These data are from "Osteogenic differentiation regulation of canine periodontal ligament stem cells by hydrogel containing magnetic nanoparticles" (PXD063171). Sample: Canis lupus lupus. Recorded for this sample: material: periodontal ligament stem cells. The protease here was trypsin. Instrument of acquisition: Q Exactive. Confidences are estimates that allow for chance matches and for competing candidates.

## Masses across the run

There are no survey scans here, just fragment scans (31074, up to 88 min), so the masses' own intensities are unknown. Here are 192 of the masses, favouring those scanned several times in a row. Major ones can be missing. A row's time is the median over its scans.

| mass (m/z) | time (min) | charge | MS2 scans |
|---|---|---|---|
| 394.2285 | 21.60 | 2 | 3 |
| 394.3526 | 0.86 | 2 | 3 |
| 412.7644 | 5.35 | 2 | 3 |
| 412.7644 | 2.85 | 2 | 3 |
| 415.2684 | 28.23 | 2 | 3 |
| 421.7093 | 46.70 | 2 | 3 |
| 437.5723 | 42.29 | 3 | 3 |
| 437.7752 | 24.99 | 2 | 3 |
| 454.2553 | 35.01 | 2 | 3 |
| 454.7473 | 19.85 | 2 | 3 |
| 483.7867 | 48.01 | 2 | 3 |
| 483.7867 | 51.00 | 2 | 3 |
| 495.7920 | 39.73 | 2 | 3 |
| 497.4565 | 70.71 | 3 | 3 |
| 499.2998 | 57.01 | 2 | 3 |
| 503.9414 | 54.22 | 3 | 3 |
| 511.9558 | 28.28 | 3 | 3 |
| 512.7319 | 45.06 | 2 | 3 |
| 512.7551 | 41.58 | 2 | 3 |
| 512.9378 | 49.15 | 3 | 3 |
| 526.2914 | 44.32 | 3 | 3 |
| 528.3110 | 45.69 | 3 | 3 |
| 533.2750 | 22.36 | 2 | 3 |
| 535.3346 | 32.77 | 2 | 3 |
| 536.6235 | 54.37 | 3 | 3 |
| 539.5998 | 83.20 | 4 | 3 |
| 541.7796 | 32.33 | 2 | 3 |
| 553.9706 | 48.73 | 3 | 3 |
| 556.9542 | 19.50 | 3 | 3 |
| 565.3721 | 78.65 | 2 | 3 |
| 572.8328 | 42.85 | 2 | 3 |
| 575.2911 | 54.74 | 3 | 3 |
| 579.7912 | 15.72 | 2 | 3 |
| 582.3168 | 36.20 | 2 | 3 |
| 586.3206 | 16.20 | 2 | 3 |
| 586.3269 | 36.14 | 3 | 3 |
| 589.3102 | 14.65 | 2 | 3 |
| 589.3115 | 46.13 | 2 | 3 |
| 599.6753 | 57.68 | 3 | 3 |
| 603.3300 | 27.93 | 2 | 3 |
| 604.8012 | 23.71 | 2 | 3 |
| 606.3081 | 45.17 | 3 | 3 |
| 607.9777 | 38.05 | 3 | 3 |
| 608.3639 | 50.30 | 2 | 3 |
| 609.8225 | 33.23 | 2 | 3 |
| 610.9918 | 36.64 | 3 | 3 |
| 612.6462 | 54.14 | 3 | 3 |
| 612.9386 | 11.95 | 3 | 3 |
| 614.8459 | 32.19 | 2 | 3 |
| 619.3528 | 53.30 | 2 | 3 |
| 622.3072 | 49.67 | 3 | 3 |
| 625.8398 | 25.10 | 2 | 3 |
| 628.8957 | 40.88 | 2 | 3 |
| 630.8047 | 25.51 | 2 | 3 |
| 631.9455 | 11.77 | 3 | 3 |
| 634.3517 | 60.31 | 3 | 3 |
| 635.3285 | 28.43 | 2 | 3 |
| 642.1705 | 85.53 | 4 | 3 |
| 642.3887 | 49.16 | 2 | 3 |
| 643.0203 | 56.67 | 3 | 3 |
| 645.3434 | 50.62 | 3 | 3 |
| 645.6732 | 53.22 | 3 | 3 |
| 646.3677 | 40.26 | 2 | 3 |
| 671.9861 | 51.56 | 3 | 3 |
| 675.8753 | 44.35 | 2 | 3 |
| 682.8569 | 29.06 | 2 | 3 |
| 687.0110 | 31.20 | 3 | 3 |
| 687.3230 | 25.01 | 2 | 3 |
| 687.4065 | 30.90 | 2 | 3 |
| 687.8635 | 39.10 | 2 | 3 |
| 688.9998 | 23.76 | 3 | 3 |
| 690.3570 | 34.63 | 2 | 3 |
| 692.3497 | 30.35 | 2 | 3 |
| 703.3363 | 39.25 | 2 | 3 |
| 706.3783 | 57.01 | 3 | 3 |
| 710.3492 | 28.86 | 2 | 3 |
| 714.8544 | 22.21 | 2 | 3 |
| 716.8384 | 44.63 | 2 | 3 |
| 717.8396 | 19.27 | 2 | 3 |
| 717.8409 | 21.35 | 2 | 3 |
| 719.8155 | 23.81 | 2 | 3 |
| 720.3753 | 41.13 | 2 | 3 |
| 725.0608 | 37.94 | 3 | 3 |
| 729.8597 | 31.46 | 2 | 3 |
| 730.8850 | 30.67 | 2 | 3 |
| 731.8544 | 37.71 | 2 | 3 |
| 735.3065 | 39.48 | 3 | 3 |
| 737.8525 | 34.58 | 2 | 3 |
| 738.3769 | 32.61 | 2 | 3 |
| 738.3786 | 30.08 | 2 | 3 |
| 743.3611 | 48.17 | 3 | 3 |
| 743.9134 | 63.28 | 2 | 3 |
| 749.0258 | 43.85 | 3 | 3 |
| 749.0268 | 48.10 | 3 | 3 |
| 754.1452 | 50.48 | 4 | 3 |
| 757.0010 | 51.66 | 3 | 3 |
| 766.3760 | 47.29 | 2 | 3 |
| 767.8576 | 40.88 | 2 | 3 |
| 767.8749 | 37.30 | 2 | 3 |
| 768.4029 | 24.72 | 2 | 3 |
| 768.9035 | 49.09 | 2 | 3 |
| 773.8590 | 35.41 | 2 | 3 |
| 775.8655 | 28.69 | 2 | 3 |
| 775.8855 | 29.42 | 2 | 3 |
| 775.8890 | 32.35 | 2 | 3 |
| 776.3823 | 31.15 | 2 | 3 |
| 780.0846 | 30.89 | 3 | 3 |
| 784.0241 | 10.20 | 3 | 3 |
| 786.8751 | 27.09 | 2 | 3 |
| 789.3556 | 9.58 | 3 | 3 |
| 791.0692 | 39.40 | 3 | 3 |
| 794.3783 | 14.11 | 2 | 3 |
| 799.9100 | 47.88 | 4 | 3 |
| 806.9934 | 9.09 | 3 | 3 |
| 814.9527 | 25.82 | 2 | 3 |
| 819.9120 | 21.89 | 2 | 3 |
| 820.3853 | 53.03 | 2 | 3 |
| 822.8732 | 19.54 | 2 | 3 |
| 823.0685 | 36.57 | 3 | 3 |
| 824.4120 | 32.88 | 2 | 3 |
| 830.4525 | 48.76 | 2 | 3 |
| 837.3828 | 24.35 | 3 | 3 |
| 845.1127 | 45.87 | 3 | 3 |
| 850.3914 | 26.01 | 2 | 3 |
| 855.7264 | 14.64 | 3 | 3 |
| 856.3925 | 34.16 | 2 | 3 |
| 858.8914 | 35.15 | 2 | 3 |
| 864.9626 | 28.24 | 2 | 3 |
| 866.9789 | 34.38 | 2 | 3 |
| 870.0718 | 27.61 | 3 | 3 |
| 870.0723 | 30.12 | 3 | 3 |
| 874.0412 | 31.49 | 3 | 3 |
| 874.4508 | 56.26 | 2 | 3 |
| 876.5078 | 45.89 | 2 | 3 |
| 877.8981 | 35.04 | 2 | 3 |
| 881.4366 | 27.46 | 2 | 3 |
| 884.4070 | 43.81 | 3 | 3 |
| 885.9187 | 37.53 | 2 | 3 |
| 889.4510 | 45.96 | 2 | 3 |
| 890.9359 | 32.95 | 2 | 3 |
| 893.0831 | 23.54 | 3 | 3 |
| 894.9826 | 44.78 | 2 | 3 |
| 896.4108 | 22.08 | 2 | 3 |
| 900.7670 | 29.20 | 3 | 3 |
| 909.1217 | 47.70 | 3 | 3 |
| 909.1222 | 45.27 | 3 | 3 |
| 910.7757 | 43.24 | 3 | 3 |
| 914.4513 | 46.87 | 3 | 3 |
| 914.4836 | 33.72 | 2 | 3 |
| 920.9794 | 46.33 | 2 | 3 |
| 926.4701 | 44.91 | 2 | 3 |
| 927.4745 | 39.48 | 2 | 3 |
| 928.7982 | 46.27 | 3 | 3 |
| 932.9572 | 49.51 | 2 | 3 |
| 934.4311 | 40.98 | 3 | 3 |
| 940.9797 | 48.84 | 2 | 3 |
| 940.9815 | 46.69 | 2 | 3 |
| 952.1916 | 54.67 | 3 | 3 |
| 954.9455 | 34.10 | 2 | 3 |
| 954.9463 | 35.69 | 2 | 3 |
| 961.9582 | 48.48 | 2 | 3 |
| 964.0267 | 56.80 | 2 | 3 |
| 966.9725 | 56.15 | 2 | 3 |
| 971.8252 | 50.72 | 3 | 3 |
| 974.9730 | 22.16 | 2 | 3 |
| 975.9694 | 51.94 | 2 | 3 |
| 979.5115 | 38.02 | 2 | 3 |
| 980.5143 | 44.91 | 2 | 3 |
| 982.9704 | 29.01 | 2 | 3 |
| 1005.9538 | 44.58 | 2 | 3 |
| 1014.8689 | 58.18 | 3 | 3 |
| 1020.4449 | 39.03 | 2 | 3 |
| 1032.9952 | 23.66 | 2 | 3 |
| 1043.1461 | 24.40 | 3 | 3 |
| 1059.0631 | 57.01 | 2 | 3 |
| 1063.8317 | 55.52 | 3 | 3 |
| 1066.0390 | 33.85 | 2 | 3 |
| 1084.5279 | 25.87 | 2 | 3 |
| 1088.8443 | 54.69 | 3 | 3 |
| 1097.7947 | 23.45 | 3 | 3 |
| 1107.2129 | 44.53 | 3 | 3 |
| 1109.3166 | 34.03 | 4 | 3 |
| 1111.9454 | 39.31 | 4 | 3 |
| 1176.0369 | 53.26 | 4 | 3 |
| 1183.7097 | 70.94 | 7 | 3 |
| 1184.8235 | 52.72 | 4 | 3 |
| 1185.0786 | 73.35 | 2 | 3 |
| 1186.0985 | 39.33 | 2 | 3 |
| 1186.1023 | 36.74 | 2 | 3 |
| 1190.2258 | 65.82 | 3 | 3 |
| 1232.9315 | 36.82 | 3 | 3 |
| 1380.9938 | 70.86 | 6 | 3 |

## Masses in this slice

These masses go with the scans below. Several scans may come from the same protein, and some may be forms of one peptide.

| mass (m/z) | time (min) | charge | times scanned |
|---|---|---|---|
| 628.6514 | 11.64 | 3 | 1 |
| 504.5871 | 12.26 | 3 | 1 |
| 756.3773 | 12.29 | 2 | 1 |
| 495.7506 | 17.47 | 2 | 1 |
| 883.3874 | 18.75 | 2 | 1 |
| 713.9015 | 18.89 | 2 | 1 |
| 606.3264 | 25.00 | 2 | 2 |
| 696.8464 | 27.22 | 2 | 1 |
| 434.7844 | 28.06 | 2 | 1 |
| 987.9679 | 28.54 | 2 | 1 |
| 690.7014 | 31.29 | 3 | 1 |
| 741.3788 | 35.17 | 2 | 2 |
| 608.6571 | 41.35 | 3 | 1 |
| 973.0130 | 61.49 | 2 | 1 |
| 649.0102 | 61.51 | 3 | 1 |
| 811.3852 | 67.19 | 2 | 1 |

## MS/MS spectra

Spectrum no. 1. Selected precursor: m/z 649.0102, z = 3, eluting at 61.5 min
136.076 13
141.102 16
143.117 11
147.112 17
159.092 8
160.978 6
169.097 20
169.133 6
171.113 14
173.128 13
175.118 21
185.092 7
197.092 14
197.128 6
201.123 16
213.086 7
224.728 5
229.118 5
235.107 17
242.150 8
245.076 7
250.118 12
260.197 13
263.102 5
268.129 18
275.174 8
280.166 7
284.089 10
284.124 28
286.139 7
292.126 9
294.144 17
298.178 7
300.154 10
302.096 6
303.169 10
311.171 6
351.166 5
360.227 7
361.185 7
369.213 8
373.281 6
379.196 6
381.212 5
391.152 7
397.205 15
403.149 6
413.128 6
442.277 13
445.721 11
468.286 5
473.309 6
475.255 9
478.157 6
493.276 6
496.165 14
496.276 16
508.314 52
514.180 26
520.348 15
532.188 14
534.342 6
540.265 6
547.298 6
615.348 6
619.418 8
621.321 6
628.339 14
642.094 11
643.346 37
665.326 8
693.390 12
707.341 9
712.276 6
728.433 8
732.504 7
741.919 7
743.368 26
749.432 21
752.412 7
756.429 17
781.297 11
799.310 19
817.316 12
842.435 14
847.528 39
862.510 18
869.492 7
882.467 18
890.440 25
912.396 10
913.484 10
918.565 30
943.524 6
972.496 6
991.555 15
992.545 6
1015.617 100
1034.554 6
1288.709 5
Identified fragments:
y(1)	147.112
y(2)	260.197
int PTS-18	268.129
int SIP-18	280.166
b(3)-18	284.089
int PAD	284.124
int PTS	286.139
int SIP	298.178
int TPT	300.154
b(3)	302.096
int IVF	360.227
int SIPA	369.213
y(3)	373.281
int IPAD	397.205
b(4)-18	413.128
int IVFI	473.309
int DIVF	475.255
int PTSIP	496.276
y(9)^2+	508.314
b(5)-18	514.180
y(4)	520.348
b(5)	532.188
y(5)	619.418
int PADIVF	643.346
b(7)-18	712.276
y(6)	732.504
y(14)-17^2+	749.432
b(8)-18	799.310
b(8)	817.316
y(7)	847.528
b(9)-18	912.396
y(8)	918.565
y(9)	1015.617
Proposed sequence: EGDETPTSIPADIVFIIK
Certainty: almost certain, 99%
From: DnaJ heat shock protein family (Hsp40) member B4 (DNAJB4, A0A8C0MRF1)
Looks chimeric with: VNPTVFFDIAVDGEPLGR, charge 3, m/z 649.34; its peaks: y(1) 175.118, b(3) 311.171, y(4) 442.277, y(6) 628.339, y(7) 743.368, y(8) 842.435

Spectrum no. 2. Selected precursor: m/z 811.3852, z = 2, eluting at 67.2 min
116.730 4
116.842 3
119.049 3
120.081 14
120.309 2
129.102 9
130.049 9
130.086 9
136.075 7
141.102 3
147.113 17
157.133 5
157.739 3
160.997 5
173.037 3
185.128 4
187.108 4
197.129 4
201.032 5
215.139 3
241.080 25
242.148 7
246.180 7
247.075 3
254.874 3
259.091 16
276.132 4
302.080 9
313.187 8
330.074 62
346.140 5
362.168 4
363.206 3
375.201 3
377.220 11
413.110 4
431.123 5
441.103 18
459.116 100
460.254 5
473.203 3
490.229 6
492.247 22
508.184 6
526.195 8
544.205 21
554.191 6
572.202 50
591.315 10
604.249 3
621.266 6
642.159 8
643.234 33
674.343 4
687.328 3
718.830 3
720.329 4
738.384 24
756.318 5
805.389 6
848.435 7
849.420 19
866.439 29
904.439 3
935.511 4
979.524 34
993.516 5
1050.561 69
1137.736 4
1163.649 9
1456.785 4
Identified fragments:
imm. F	120.081
y(1)-18	129.102
y(1)-17	130.086
y(1)	147.113
int IA-28	157.133
a(2)	173.037
int IA	185.128
b(2)	201.032
int EE-18	241.080
int IQ	242.148
y(2)	246.180
int DM	247.075
int EE	259.091
int QF	276.132
a(3)	302.080
int AIQ	313.187
b(3)	330.074
int VDM	346.140
int FVD	362.168
int QFV	375.201
y(3)	377.220
a(4)	431.123
b(4)-18	441.103
b(4)	459.116
int AIQF	460.254
int QFVD	490.229
y(4)	492.247
a(5)	544.205
b(5)-18	554.191
b(5)	572.202
y(5)	591.315
b(6)	643.234
y(6)	738.384
b(7)	756.318
y(7)-18	848.435
y(7)-17	849.420
y(7)	866.439
y(8)	979.524
y(9)	1050.561
y(10)	1163.649
Proposed sequence: C[Pyro-carbamidomethyl]GEEIAIQFVDMVK
Certainty: more likely than not, 75%
From: D-3-phosphoglycerate dehydrogenase (LOC119863969, A0A8I3MV74), if the peptide is right

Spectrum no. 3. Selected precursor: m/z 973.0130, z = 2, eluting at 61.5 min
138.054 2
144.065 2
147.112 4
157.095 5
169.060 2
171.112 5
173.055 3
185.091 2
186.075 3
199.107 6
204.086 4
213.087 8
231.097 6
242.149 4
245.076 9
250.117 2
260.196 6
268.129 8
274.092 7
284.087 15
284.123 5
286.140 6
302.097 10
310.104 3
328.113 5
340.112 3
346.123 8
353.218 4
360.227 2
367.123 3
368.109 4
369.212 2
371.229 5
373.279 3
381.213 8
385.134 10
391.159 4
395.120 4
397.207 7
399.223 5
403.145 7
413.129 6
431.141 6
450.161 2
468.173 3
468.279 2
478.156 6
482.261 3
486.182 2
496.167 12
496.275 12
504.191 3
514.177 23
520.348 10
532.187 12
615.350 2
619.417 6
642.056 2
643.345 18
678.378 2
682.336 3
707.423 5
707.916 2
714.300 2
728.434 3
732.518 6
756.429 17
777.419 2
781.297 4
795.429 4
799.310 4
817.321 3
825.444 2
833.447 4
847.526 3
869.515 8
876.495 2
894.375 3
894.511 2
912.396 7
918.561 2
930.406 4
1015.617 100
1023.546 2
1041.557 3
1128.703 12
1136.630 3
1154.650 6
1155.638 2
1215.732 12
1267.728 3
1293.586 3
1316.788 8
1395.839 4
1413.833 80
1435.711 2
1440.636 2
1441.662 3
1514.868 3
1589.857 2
Same neutral mass as scan 1, at another charge and at about the same time. The peaks in common include scan 1's y(1), y(2), y(3), y(4), y(5), y(7), y(8) and y(9).
Identified fragments:
y(1)	147.112
b(2)-18	169.060
int TP-28	171.112
int GD	173.055
int TP	199.107
int ET-18	213.087
int ET	231.097
int DE	245.076
y(2)	260.196
int PTS-18	268.129
b(3)-18	284.087
int PAD	284.123
int PTS	286.140
b(3)	302.097
int DET-18	328.113
int DET	346.123
int IVF	360.227
int SIPA	369.212
y(3)	373.279
int IPAD	397.207
int PTSI	399.223
a(4)	403.145
b(4)-18	413.129
b(4)	431.141
int PTSIP	496.275
a(5)	504.191
b(5)-18	514.177
y(4)	520.348
b(5)	532.187
y(5)	619.417
int PADIVF	643.345
y(13)^2+	707.423
b(8)-18	799.310
b(8)	817.321
y(7)	847.526
b(9)-18	912.396
y(8)	918.561
b(9)	930.406
y(9)	1015.617
y(10)	1128.703
y(11)	1215.732
y(12)	1316.788
y(13)	1413.833
y(14)	1514.868
Proposed sequence: EGDETPTSIPADIVFIIK
Certainty: almost certain, 99%
From: DnaJ heat shock protein family (Hsp40) member B4 (DNAJB4, A0A8C0MRF1)

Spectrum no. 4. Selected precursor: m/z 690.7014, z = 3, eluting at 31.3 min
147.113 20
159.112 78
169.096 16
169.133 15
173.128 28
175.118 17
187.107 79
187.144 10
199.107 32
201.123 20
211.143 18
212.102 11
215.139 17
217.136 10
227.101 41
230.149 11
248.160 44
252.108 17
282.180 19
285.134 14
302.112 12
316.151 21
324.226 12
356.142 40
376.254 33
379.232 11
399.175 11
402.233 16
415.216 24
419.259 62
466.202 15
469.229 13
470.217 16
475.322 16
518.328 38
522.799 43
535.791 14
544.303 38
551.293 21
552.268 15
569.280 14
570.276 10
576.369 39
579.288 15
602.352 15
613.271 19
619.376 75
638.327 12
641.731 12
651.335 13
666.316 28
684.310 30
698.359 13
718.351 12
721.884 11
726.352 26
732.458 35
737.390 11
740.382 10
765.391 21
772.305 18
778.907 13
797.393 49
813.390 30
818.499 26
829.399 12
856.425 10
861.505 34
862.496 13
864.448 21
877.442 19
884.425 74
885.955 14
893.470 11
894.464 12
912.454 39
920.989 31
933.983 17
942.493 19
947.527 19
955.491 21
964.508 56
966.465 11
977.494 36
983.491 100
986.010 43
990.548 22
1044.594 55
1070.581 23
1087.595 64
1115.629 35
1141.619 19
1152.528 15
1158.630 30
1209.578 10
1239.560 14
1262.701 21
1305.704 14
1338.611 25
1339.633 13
Identified fragments:
y(1)	147.113
a(2)	159.112
b(2)-18	169.096
int SL-28	173.128
b(2)	187.107
int LT-28	187.144
int PE-28	199.107
int SL	201.123
int LT	215.139
int PE	227.101
y(2)-18	230.149
y(2)	248.160
int NH	252.108
b(3)-18	282.180
int HF	285.134
int SLD	316.151
int PEE	356.142
int NHF	399.175
y(3)-17	402.233
b(4)	415.216
y(3)	419.259
int DVNH	466.202
int PEEL	469.229
y(4)	518.328
y(9)-17^2+	535.791
y(9)^2+	544.303
int PEELT	570.276
y(5)-17	602.352
y(5)	619.376
y(12)^2+	721.884
b(13)^2+	726.352
y(6)	732.458
a(7)	737.390
b(7)	765.391
y(13)^2+	778.907
y(7)	861.505
y(15)-17^2+	877.442
y(15)^2+	885.955
b(8)	912.454
y(16)-17^2+	933.983
y(16)^2+	942.493
a(9)	955.491
b(9)-17	966.465
y(17)-17^2+	977.494
b(9)	983.491
y(17)^2+	986.010
y(8)	990.548
y(9)-17	1070.581
y(9)	1087.595
y(10)-17	1141.619
y(10)	1158.630
b(11)	1209.578
y(11)	1305.704
b(12)	1338.611
Proposed sequence: VSLDVNHFAPEELTVK[Carbamyl]TK
Certainty: highly likely, 90%
From: Heat shock protein beta-1 (HSPB1, P42929)

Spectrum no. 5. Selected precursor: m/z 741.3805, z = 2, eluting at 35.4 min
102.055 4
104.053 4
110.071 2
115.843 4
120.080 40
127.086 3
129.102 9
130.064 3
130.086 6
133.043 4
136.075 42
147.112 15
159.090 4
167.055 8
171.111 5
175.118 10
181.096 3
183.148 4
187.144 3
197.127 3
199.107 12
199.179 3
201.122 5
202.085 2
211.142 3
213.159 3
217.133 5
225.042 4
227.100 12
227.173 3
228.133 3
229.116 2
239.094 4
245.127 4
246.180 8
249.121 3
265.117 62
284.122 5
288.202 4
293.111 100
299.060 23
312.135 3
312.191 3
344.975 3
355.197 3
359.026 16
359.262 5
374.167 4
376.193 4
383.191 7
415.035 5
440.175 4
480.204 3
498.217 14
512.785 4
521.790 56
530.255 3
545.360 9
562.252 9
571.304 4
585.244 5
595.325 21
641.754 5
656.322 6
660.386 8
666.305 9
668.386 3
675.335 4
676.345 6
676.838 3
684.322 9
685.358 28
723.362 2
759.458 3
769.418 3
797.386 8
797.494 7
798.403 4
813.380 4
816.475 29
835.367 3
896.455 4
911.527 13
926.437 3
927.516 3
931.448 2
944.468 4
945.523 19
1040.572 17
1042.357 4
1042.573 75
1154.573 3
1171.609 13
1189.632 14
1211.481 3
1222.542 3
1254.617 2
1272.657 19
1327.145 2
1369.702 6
Identified fragments:
imm. E	102.055
imm. F	120.080
y(1)-18	129.102
y(1)-17	130.086
imm. Y	136.075
y(1)	147.112
int PE-28	199.107
int VI	213.159
int FP-28	217.133
int PE	227.100
int FP	245.127
y(2)	246.180
a(2)	265.117
int PEG	284.122
b(2)	293.111
y(3)	359.262
int EFP	374.167
int PEGV	383.191
b(3)	440.175
int PEGVD	498.217
y(10)-18^2+	512.785
y(10)^2+	521.790
y(5)	545.360
int PEGVDS	585.244
y(11)^2+	595.325
y(6)	660.386
y(7)	759.458
y(8)	816.475
y(9)-18	927.516
y(9)	945.523
y(10)	1042.573
y(11)	1189.632
Proposed sequence: YEFPEGVDSVIVK
Certainty: almost certain, 99%
From: SID1 transmembrane family member 2 (A0A8C0PS13)
Looks chimeric with: IPTMENGPELILR, charge 2, m/z 741.91; its peaks: y(1) 175.118, b(2) 211.142, y(2) 288.202, b(3) 312.191, y(8) 911.527, y(9) 1040.572, y(10) 1171.609, y(11) 1272.657, y(12) 1369.702

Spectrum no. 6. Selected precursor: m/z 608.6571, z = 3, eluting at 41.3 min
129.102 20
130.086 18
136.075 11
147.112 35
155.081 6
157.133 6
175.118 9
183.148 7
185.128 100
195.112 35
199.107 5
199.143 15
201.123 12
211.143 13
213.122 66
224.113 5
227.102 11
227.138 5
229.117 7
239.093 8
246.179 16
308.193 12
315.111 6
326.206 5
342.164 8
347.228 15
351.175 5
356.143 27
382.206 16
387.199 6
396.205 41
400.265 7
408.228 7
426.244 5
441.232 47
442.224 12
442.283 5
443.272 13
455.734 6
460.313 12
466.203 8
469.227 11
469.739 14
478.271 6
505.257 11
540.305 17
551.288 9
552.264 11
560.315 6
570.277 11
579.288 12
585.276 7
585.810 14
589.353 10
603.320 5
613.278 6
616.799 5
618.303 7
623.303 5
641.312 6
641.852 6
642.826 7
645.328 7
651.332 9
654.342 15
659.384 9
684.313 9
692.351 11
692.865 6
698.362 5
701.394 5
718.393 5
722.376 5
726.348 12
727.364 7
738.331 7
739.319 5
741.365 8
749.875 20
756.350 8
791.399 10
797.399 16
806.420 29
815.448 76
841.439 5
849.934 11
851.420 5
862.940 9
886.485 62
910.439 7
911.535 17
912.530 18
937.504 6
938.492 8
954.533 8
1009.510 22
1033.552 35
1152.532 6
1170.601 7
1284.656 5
Identified fragments:
y(1)-18	129.102
y(1)-17	130.086
y(1)	147.112
a(2)	185.128
b(2)-18	195.112
int PE-28	199.107
int SL	201.123
b(2)	213.122
int PE	227.102
int LD	229.117
y(2)	246.179
b(3)-18	308.193
b(3)	326.206
y(3)	347.228
int VNH	351.175
int PEE	356.143
b(7)-18^2+	387.199
b(7)^2+	396.205
y(7)^2+	408.228
b(4)	441.232
int LDVN	442.224
y(4)	460.313
int DVNH	466.203
int PEEL	469.227
b(8)^2+	469.739
b(9)^2+	505.257
b(5)	540.305
int PEELT	570.277
y(10)^2+	585.810
y(5)	589.353
b(11)^2+	618.303
y(11)^2+	642.826
b(6)	654.342
y(6)	718.393
y(13)-17^2+	741.365
y(13)^2+	749.875
b(7)	791.399
y(14)^2+	806.420
y(7)	815.448
y(15)^2+	849.934
y(8)	886.485
b(9)	1009.510
y(9)	1033.552
y(10)	1170.601
y(11)	1284.656
Proposed sequence: [Delta:H(2)C(2)]-VSLDVNHFAPEELTVK
Certainty: highly likely, 85%
From: Heat shock protein beta-1 (HSPB1, P42929)

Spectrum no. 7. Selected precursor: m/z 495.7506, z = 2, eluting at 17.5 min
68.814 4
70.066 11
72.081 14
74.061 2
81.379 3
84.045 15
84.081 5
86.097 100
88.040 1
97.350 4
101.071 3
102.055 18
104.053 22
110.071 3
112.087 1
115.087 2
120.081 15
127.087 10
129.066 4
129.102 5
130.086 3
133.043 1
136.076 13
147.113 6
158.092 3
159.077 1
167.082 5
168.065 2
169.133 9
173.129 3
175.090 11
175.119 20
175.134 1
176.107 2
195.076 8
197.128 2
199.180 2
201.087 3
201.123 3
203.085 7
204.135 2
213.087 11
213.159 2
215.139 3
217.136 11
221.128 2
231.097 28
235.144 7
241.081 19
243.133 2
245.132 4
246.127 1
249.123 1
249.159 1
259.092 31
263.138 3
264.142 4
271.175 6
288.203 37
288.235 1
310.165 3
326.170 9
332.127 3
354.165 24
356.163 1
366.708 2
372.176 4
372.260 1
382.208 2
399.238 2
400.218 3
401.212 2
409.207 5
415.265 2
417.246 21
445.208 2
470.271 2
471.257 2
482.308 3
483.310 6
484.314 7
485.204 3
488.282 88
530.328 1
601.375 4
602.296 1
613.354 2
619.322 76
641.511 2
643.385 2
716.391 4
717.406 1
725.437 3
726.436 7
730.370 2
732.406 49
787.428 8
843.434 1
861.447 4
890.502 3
Identified fragments:
imm. E-18	84.045
imm. L/I	86.097
a(1)	102.055
imm. M	104.053
imm. R-17	112.087
y(1)-17	158.092
int MA-28	175.090
y(1)	175.119
int AE	201.087
int MA	203.085
int EL-28	215.139
int LM-28	217.136
a(2)	231.097
b(2)-18	241.081
int EL	243.133
int LM	245.132
b(2)	259.092
y(2)-17	271.175
y(2)	288.203
y(5)^2+	310.165
int MAE	332.127
b(3)-18	354.165
y(6)^2+	366.708
b(3)	372.176
y(3)-18	399.238
y(3)-17	400.218
y(3)	417.246
int ELMA	445.208
y(4)-18	470.271
y(4)-17	471.257
b(4)-18	485.204
y(4)	488.282
y(5)-17	602.296
y(5)	619.322
y(6)	732.406
y(7)-18	843.434
y(7)	861.447
Proposed sequence: EELMAELR
Certainty: almost certain, 99%
From: D-3-phosphoglycerate dehydrogenase (LOC119863969, A0A8I3MV74)

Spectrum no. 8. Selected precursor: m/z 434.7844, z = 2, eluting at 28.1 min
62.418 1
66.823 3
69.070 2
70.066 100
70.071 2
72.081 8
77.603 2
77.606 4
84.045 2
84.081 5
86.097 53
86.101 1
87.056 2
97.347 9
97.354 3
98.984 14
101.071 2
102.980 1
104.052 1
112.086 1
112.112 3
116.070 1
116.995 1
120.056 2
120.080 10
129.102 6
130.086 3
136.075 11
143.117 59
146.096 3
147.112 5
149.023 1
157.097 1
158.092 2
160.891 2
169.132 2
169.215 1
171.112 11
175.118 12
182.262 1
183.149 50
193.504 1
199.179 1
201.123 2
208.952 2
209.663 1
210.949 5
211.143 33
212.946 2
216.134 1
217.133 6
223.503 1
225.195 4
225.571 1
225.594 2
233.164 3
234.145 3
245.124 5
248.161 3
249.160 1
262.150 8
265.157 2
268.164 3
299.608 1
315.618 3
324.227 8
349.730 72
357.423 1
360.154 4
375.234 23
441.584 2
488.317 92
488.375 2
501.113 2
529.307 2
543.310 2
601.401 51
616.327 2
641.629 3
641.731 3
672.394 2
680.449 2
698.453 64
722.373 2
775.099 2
Identified fragments:
imm. P	70.066
imm. L/I	86.097
imm. R-17	112.086
a(2)	143.117
y(1)-17	158.092
b(2)	171.112
y(1)	175.118
int LP-28	183.149
int LS	201.123
int LP	211.143
y(2)-17	245.124
y(2)	262.150
b(3)	268.164
int LPL	324.227
y(6)^2+	349.730
y(3)	375.234
y(4)	488.317
y(5)	601.401
y(6)-18	680.449
y(6)	698.453
Proposed sequence: GLPLLLSR
Certainty: almost certain, 99%
From: D-3-phosphoglycerate dehydrogenase (LOC119863969, A0A8I3MV74)

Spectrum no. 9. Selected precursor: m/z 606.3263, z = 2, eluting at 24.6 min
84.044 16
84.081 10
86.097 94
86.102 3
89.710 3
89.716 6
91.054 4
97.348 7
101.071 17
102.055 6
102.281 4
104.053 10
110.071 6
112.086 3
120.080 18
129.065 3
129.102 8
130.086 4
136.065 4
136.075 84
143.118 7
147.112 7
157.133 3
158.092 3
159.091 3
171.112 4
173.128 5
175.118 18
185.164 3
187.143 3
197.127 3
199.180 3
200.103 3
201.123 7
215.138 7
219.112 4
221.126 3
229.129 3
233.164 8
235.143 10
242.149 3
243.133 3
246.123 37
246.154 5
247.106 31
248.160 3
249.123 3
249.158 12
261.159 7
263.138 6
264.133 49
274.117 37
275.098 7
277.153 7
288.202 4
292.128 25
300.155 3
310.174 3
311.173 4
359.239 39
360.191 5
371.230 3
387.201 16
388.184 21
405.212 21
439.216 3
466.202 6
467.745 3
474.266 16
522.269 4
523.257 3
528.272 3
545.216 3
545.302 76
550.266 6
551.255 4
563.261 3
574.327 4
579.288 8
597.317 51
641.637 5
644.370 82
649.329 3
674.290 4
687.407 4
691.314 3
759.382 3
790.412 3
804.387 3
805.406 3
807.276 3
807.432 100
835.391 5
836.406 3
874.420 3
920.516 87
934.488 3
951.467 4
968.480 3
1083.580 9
Identified fragments:
imm. Q-17	84.044
imm. L/I	86.097
a(1)	101.071
imm. R-17	112.086
imm. Y	136.075
int VA-28	143.118
y(1)-17	158.092
int VA	171.112
y(1)	175.118
y(2)-17	229.129
int YV-28	235.143
y(2)	246.154
int YL-28	249.158
int YV	263.138
a(2)	264.133
b(2)-18	274.117
b(2)-17	275.098
int YL	277.153
b(2)	292.128
int ADL	300.155
y(3)	359.239
b(3)-18	387.201
b(3)-17	388.184
b(3)	405.212
y(4)	474.266
y(5)-17	528.272
y(5)	545.302
b(4)-18	550.266
precursor-18^2+	597.317
y(6)	644.370
b(5)-18	649.329
y(7)-17	790.412
y(7)	807.432
b(7)-18	835.391
y(8)	920.516
y(9)	1083.580
Proposed sequence: QYLYVADLAR
Certainty: almost certain, 99%
From: SID1 transmembrane family member 2 (A0A8C0PS13)

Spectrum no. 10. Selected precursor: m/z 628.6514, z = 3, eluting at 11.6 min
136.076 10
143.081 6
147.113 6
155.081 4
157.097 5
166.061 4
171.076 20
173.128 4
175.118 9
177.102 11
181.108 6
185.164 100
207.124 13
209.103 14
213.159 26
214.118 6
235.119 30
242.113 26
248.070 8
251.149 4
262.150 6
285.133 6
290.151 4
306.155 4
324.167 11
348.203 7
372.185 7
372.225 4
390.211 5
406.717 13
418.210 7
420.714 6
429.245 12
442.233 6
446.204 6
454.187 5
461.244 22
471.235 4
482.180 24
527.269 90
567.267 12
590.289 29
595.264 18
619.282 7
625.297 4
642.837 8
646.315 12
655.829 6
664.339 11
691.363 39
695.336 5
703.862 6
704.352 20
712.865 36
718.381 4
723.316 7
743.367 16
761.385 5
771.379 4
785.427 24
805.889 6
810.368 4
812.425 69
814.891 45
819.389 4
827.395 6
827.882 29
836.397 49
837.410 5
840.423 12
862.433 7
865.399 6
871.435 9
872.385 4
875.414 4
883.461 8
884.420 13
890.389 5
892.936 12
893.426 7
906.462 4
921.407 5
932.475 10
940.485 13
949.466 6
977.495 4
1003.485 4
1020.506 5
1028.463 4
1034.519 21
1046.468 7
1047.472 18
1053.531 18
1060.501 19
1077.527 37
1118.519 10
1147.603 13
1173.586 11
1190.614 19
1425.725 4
Identified fragments:
y(1)	175.118
a(2)	185.164
b(2)	213.159
y(2)	262.150
int PHL	348.203
int K[Carbamyl]EA	372.185
y(3)	390.211
y(4)	461.244
int SC[Carbamidomethyl]PH	482.180
y(5)	590.289
y(12)-17^2+	655.829
y(12)^2+	664.339
y(13)-18^2+	703.862
y(13)-17^2+	704.352
y(13)^2+	712.865
y(6)	761.385
y(15)-18^2+	827.395
y(15)-17^2+	827.882
y(15)^2+	836.397
y(7)	862.433
y(16)-17^2+	884.420
y(16)^2+	892.936
y(8)	949.466
y(9)-17	1003.485
y(9)	1020.506
y(10)-17	1060.501
y(10)	1077.527
y(11)-17	1173.586
y(11)	1190.614
Proposed sequence: VISC[Carbamidomethyl]PHLGASTK[Carbamyl]EAQSR
Certainty: more likely than not, 75%
From: D-3-phosphoglycerate dehydrogenase (LOC119863969, A0A8I3MV74), if the peptide is right

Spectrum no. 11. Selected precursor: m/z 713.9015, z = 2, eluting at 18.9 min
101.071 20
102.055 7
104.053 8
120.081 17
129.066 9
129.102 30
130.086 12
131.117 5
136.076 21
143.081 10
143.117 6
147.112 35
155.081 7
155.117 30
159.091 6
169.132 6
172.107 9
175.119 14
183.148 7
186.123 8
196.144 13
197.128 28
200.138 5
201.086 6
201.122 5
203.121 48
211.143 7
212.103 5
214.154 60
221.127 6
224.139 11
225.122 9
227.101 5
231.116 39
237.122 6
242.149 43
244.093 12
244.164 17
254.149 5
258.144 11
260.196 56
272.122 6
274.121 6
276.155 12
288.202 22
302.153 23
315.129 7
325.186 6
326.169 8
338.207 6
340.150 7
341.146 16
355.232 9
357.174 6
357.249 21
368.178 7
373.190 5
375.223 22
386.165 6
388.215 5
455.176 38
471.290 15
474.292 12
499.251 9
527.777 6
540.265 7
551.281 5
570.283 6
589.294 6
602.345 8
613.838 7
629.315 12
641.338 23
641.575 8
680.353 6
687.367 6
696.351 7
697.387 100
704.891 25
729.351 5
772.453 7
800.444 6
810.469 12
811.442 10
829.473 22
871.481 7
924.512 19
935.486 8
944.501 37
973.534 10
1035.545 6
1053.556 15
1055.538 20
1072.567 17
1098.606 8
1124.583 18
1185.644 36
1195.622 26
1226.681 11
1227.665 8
Identified fragments:
a(1)	101.071
imm. E	102.055
y(1)-18	129.102
y(1)-17	130.086
y(1)	147.112
a(2)	214.154
b(2)-18	224.139
b(2)-17	225.122
b(2)	242.149
y(2)-18	258.144
y(2)	276.155
b(3)-17	338.207
b(3)	355.232
int LQD	357.174
y(3)	375.223
y(4)	474.292
y(10)-18^2+	527.777
y(5)	602.345
precursor-18^2+	704.891
y(7)	772.453
y(8)	829.473
b(9)-18	935.486
y(9)	944.501
b(10)-17	1035.545
y(10)-17	1055.538
y(10)	1072.567
y(11)	1185.644
Proposed sequence: QILQDGGLQVVEK
Certainty: almost certain, 99%
From: D-3-phosphoglycerate dehydrogenase (LOC119863969, A0A8I3MV74)
Looks chimeric with: VMAAENIPENPLK, charge 2, m/z 713.37; its peaks: b(2) 231.116, y(2) 260.196, b(3) 302.153, y(3) 357.249, b(4) 373.190, y(4) 471.290, y(6) 697.387, y(7) 810.469, y(8) 924.512, y(9) 1053.556, y(11) 1195.622

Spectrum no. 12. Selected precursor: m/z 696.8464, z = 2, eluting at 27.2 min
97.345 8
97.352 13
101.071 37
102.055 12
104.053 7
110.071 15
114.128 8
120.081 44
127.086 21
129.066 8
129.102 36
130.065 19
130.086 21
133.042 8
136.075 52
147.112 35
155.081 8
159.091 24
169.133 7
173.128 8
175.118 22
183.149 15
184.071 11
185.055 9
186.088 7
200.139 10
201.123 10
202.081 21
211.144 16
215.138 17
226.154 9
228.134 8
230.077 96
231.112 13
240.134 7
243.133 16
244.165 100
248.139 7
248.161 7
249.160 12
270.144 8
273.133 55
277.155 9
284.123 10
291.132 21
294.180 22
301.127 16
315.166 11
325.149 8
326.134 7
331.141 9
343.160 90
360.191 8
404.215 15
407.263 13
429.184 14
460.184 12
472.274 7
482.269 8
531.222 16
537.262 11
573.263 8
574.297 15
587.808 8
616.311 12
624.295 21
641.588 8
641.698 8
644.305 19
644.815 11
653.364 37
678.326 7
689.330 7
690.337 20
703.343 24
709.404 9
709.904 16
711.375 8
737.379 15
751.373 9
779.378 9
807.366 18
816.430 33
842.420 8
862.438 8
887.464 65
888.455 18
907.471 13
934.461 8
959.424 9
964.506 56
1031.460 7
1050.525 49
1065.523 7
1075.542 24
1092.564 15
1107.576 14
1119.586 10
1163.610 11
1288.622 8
Identified fragments:
imm. E	102.055
y(1)-18	129.102
y(1)-17	130.086
imm. C(cam)	133.042
imm. Y	136.075
y(1)	147.112
a(2)	202.081
y(2)-18	226.154
b(2)	230.077
y(2)	244.165
a(3)	315.166
b(3)-18	325.149
b(3)-17	326.134
int C[Carbamidomethyl]GI	331.141
b(3)	343.160
int LEC[Carbamidomethyl]G	460.184
y(5)	574.297
b(6)	690.337
y(6)	703.343
y(7)	816.430
y(8)	887.464
y(9)	1050.525
y(10)	1163.610
Proposed sequence: NDLYALEC[Carbamidomethyl]GIPK
Certainty: almost certain, 99%
From: SID1 transmembrane family member 2 (A0A8C0PS13)

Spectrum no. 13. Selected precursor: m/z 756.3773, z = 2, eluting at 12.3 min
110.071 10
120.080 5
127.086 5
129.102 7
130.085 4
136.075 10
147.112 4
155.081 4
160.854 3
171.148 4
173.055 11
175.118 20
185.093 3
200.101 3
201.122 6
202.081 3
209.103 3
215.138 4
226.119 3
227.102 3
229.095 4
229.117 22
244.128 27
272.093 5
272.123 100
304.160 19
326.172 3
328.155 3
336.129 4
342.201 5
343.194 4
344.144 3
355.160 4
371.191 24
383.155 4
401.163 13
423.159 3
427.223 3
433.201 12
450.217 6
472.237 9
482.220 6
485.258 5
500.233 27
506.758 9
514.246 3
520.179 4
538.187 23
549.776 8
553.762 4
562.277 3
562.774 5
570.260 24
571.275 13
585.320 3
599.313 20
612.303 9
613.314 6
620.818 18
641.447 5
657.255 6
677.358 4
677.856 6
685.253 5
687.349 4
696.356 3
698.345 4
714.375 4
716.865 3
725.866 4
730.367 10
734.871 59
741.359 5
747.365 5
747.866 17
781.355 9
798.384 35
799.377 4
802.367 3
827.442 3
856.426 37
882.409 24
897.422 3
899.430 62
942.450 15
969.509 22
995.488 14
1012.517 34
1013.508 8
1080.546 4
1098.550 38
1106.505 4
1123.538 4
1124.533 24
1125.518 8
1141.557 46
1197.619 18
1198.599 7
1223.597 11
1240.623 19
Identified fragments:
imm. H	110.071
b(2)	173.055
y(1)	175.118
int VE-28	201.122
int IT	215.138
int VE	229.117
a(3)	244.128
b(3)	272.123
y(2)	304.160
int VEI	342.201
a(4)	343.194
b(4)	371.191
y(3)	433.201
y(7)^2+	450.217
a(5)	472.237
b(5)-18	482.220
b(5)	500.233
y(8)^2+	506.758
y(9)-18^2+	562.277
y(9)-17^2+	562.774
y(4)	570.260
y(9)^2+	571.275
a(6)	585.320
y(10)-17^2+	612.303
b(6)	613.314
y(10)^2+	620.818
b(7)-18	696.356
y(5)	741.359
precursor-18^2+	747.365
precursor-17^2+	747.866
y(6)-17	781.355
y(6)	798.384
y(7)-17	882.409
y(7)	899.430
y(8)-17	995.488
y(8)	1012.517
y(9)-18	1123.538
y(9)-17	1124.533
y(9)	1141.557
y(10)-17	1223.597
y(10)	1240.623
Proposed sequence: DGVVEITGK[Carbamyl]HEER
Certainty: highly likely, 90%
From: Heat shock protein beta-1 (HSPB1, P42929)

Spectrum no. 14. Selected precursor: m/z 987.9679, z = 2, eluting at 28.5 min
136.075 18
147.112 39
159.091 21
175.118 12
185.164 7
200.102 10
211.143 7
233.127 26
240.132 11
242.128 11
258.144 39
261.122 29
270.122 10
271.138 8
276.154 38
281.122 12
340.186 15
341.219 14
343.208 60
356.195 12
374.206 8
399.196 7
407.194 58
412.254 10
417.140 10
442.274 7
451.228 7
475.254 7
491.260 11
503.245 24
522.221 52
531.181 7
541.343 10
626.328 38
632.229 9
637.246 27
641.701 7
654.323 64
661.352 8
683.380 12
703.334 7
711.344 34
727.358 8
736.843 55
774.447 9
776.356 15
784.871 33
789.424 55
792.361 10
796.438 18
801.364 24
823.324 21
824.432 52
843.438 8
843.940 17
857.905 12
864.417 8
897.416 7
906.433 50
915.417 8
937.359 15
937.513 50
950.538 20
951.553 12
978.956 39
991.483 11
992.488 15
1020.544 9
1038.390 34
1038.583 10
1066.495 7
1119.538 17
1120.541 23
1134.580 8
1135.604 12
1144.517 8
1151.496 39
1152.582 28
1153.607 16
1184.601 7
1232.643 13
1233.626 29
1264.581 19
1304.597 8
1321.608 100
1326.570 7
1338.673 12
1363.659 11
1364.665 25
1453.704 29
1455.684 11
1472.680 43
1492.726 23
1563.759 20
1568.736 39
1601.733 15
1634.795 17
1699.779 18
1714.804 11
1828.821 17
Identified fragments: none made
Proposed sequence: none found
A peptide near this m/z would explain some peaks: LVQAAQMLQSDPYSVPAR, charge 2, m/z 987.51; its peaks: y(1) 175.118, b(3) 341.219, y(3) 343.208, b(4) 412.254, y(4) 442.274, y(7) 789.424, y(9) 991.483, y(10) 1119.538, y(12) 1363.659

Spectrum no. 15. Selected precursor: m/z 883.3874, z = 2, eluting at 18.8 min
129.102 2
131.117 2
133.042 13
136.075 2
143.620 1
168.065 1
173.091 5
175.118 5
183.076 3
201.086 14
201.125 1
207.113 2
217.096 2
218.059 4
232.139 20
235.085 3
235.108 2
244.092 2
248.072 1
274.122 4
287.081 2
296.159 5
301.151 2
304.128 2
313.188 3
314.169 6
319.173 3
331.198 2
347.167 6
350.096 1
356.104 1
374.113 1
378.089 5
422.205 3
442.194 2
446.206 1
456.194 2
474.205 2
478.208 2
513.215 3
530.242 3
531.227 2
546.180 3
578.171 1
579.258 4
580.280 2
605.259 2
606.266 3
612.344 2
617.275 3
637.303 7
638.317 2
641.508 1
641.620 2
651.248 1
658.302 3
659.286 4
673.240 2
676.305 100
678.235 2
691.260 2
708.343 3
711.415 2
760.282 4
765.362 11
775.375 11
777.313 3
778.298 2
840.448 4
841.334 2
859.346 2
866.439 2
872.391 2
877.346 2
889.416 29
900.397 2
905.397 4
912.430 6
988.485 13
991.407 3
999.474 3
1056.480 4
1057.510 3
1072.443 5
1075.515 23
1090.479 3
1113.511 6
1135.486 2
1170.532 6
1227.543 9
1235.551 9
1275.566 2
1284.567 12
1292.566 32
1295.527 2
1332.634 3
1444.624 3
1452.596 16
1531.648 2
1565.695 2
Identified fragments:
imm. C(cam)	133.042
a(2)	173.091
y(1)	175.118
b(2)-18	183.076
b(2)	201.086
int C[Carbamidomethyl]G	218.059
y(2)	232.139
int C[Carbamidomethyl]S	248.072
int LC[Carbamidomethyl]	274.122
b(3)-18	296.159
int SVN	301.151
int VNV	313.188
b(3)	314.169
y(3)	347.167
int C[Carbamidomethyl]GC[Carbamidomethyl]	378.089
a(4)	446.206
b(4)-18	456.194
b(4)	474.205
y(4)	478.208
b(5)-18	513.215
b(5)	531.227
y(5)	579.258
y(6)-18	658.302
y(6)-17	659.286
b(6)-18	673.240
y(6)	676.305
b(6)	691.260
b(7)-18	760.282
y(7)	775.375
b(7)	778.298
b(8)-18	859.346
y(8)-17	872.391
b(8)	877.346
y(8)	889.416
y(9)	988.485
b(9)	991.407
y(10)-18	1057.510
b(10)-18	1072.443
y(10)	1075.515
b(10)	1090.479
y(11)	1235.551
y(12)-17	1275.566
y(12)	1292.566
y(13)	1452.596
y(14)	1565.695
Proposed sequence: EALC[Carbamidomethyl]GC[Carbamidomethyl]SVNVPTMDGR
Certainty: almost certain, 99%
From: DnaJ heat shock protein family (Hsp40) member B4 (DNAJB4, A0A8C0MRF1)

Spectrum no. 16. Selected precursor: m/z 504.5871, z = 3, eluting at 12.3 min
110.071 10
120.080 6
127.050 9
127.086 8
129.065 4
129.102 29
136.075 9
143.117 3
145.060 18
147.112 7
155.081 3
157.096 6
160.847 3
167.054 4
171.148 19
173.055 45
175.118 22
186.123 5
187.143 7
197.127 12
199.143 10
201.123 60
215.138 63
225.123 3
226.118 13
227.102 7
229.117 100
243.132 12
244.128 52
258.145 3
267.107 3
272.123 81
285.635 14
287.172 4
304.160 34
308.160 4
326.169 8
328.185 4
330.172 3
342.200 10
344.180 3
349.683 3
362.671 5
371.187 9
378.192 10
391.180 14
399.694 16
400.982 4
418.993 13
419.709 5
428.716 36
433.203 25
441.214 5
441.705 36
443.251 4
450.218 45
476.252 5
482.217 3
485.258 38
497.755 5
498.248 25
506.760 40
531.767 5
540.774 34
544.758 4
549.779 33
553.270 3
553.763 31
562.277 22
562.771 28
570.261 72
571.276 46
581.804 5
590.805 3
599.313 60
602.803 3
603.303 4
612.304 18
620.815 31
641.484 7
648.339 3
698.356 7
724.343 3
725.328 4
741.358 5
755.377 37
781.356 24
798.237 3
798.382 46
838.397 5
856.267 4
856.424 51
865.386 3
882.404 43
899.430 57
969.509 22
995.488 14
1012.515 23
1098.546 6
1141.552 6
The same neutral mass as scan 13, in a different charge state and at about the same time. The peaks in common include that scan's y(6), y(7), y(7)^2+, y(8), y(8)^2+, y(9), y(9)^2+ and y(10)^2+.
Identified fragments:
imm. H	110.071
int GV-28	129.102
a(2)	145.060
int GV	157.096
int VV-28	171.148
b(2)	173.055
y(1)	175.118
int IT-28	187.143
int IT-18	197.127
int VV	199.143
int VE-28	201.123
int IT	215.138
int EI-18	225.123
int VE	229.117
int EI	243.132
a(3)	244.128
int HE	267.107
b(3)	272.123
y(4)^2+	285.635
y(2)	304.160
int EIT-18	326.169
int VVE	328.185
int VEI	342.200
int EIT	344.180
y(5)-17^2+	362.671
b(4)	371.187
y(6)-17^2+	391.180
y(6)^2+	399.694
y(3)	433.203
y(7)-18^2+	441.214
y(7)-17^2+	441.705
int VEIT	443.251
y(7)^2+	450.218
b(5)-18	482.217
y(8)-18^2+	497.755
y(8)-17^2+	498.248
y(8)^2+	506.760
b(10)-17^2+	531.767
y(9)-18^2+	562.277
y(9)-17^2+	562.771
y(4)	570.261
y(9)^2+	571.276
y(10)-17^2+	612.304
y(10)^2+	620.815
y(5)	741.358
y(6)-17	781.356
y(6)	798.382
y(7)-17	882.404
y(7)	899.430
y(8)-17	995.488
y(8)	1012.515
y(9)	1141.552
Proposed sequence: DGVVEITGK[Carbamyl]HEER
Certainty: highly likely, 85%
From: Heat shock protein beta-1 (HSPB1, P42929)

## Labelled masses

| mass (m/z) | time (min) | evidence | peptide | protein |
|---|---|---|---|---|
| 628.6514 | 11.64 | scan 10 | VISC[Carbamidomethyl]PHLGASTK[Carbamyl]EAQSR (uncertain) | D-3-phosphoglycerate dehydrogenase (A0A8I3MV74), if the peptide is right |
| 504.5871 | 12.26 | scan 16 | DGVVEITGK[Carbamyl]HEER | HSPB1 |
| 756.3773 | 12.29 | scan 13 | DGVVEITGK[Carbamyl]HEER | HSPB1 |
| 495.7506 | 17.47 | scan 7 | EELMAELR | D-3-phosphoglycerate dehydrogenase (A0A8I3MV74) |
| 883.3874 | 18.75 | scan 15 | EALC[Carbamidomethyl]GC[Carbamidomethyl]SVNVPTMDGR | DNAJB4 |
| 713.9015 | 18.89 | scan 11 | QILQDGGLQVVEK | D-3-phosphoglycerate dehydrogenase (A0A8I3MV74) |
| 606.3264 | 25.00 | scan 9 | QYLYVADLAR | SID1 transmembrane family member 2 (A0A8C0PS13) |
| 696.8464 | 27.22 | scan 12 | NDLYALEC[Carbamidomethyl]GIPK | SID1 transmembrane family member 2 (A0A8C0PS13) |
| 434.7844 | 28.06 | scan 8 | GLPLLLSR | D-3-phosphoglycerate dehydrogenase (A0A8I3MV74) |
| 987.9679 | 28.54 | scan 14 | unknown | - |
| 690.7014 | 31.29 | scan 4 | VSLDVNHFAPEELTVK[Carbamyl]TK | HSPB1 |
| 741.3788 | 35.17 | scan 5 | YEFPEGVDSVIVK | SID1 transmembrane family member 2 (A0A8C0PS13) |
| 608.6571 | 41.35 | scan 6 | [Delta:H(2)C(2)]-VSLDVNHFAPEELTVK | HSPB1 |
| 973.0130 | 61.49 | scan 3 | EGDETPTSIPADIVFIIK | DNAJB4 |
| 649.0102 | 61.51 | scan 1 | EGDETPTSIPADIVFIIK | DNAJB4 |
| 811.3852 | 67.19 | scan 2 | C[Pyro-carbamidomethyl]GEEIAIQFVDMVK (uncertain) | D-3-phosphoglycerate dehydrogenase (A0A8I3MV74), if the peptide is right |

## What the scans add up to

- Scans 1, 3 and 15: 2 peptides of DnaJ heat shock protein family (Hsp40) member B4 (DNAJB4, A0A8C0MRF1). These scans cover residues 219-236 and 260-275 of its 337 residues.
- Scans 4, 6, 13 and 16: 3 peptides of Heat shock protein beta-1 (HSPB1, P42929). These scans cover residues 101-131 of its 209 residues.
- Scans 5, 9 and 12: 3 peptides of SID1 transmembrane family member 2 (A0A8C0PS13). These scans cover residues 176-188, 448-457 and 555-566 of its 1592 residues.
- Scans 7, 8 and 11: 3 peptides of D-3-phosphoglycerate dehydrogenase (LOC119863969, A0A8I3MV74). These scans cover residues 21-33, 39-46 and 462-469 of its 584 residues. Scans 2 and 10 may belong here too.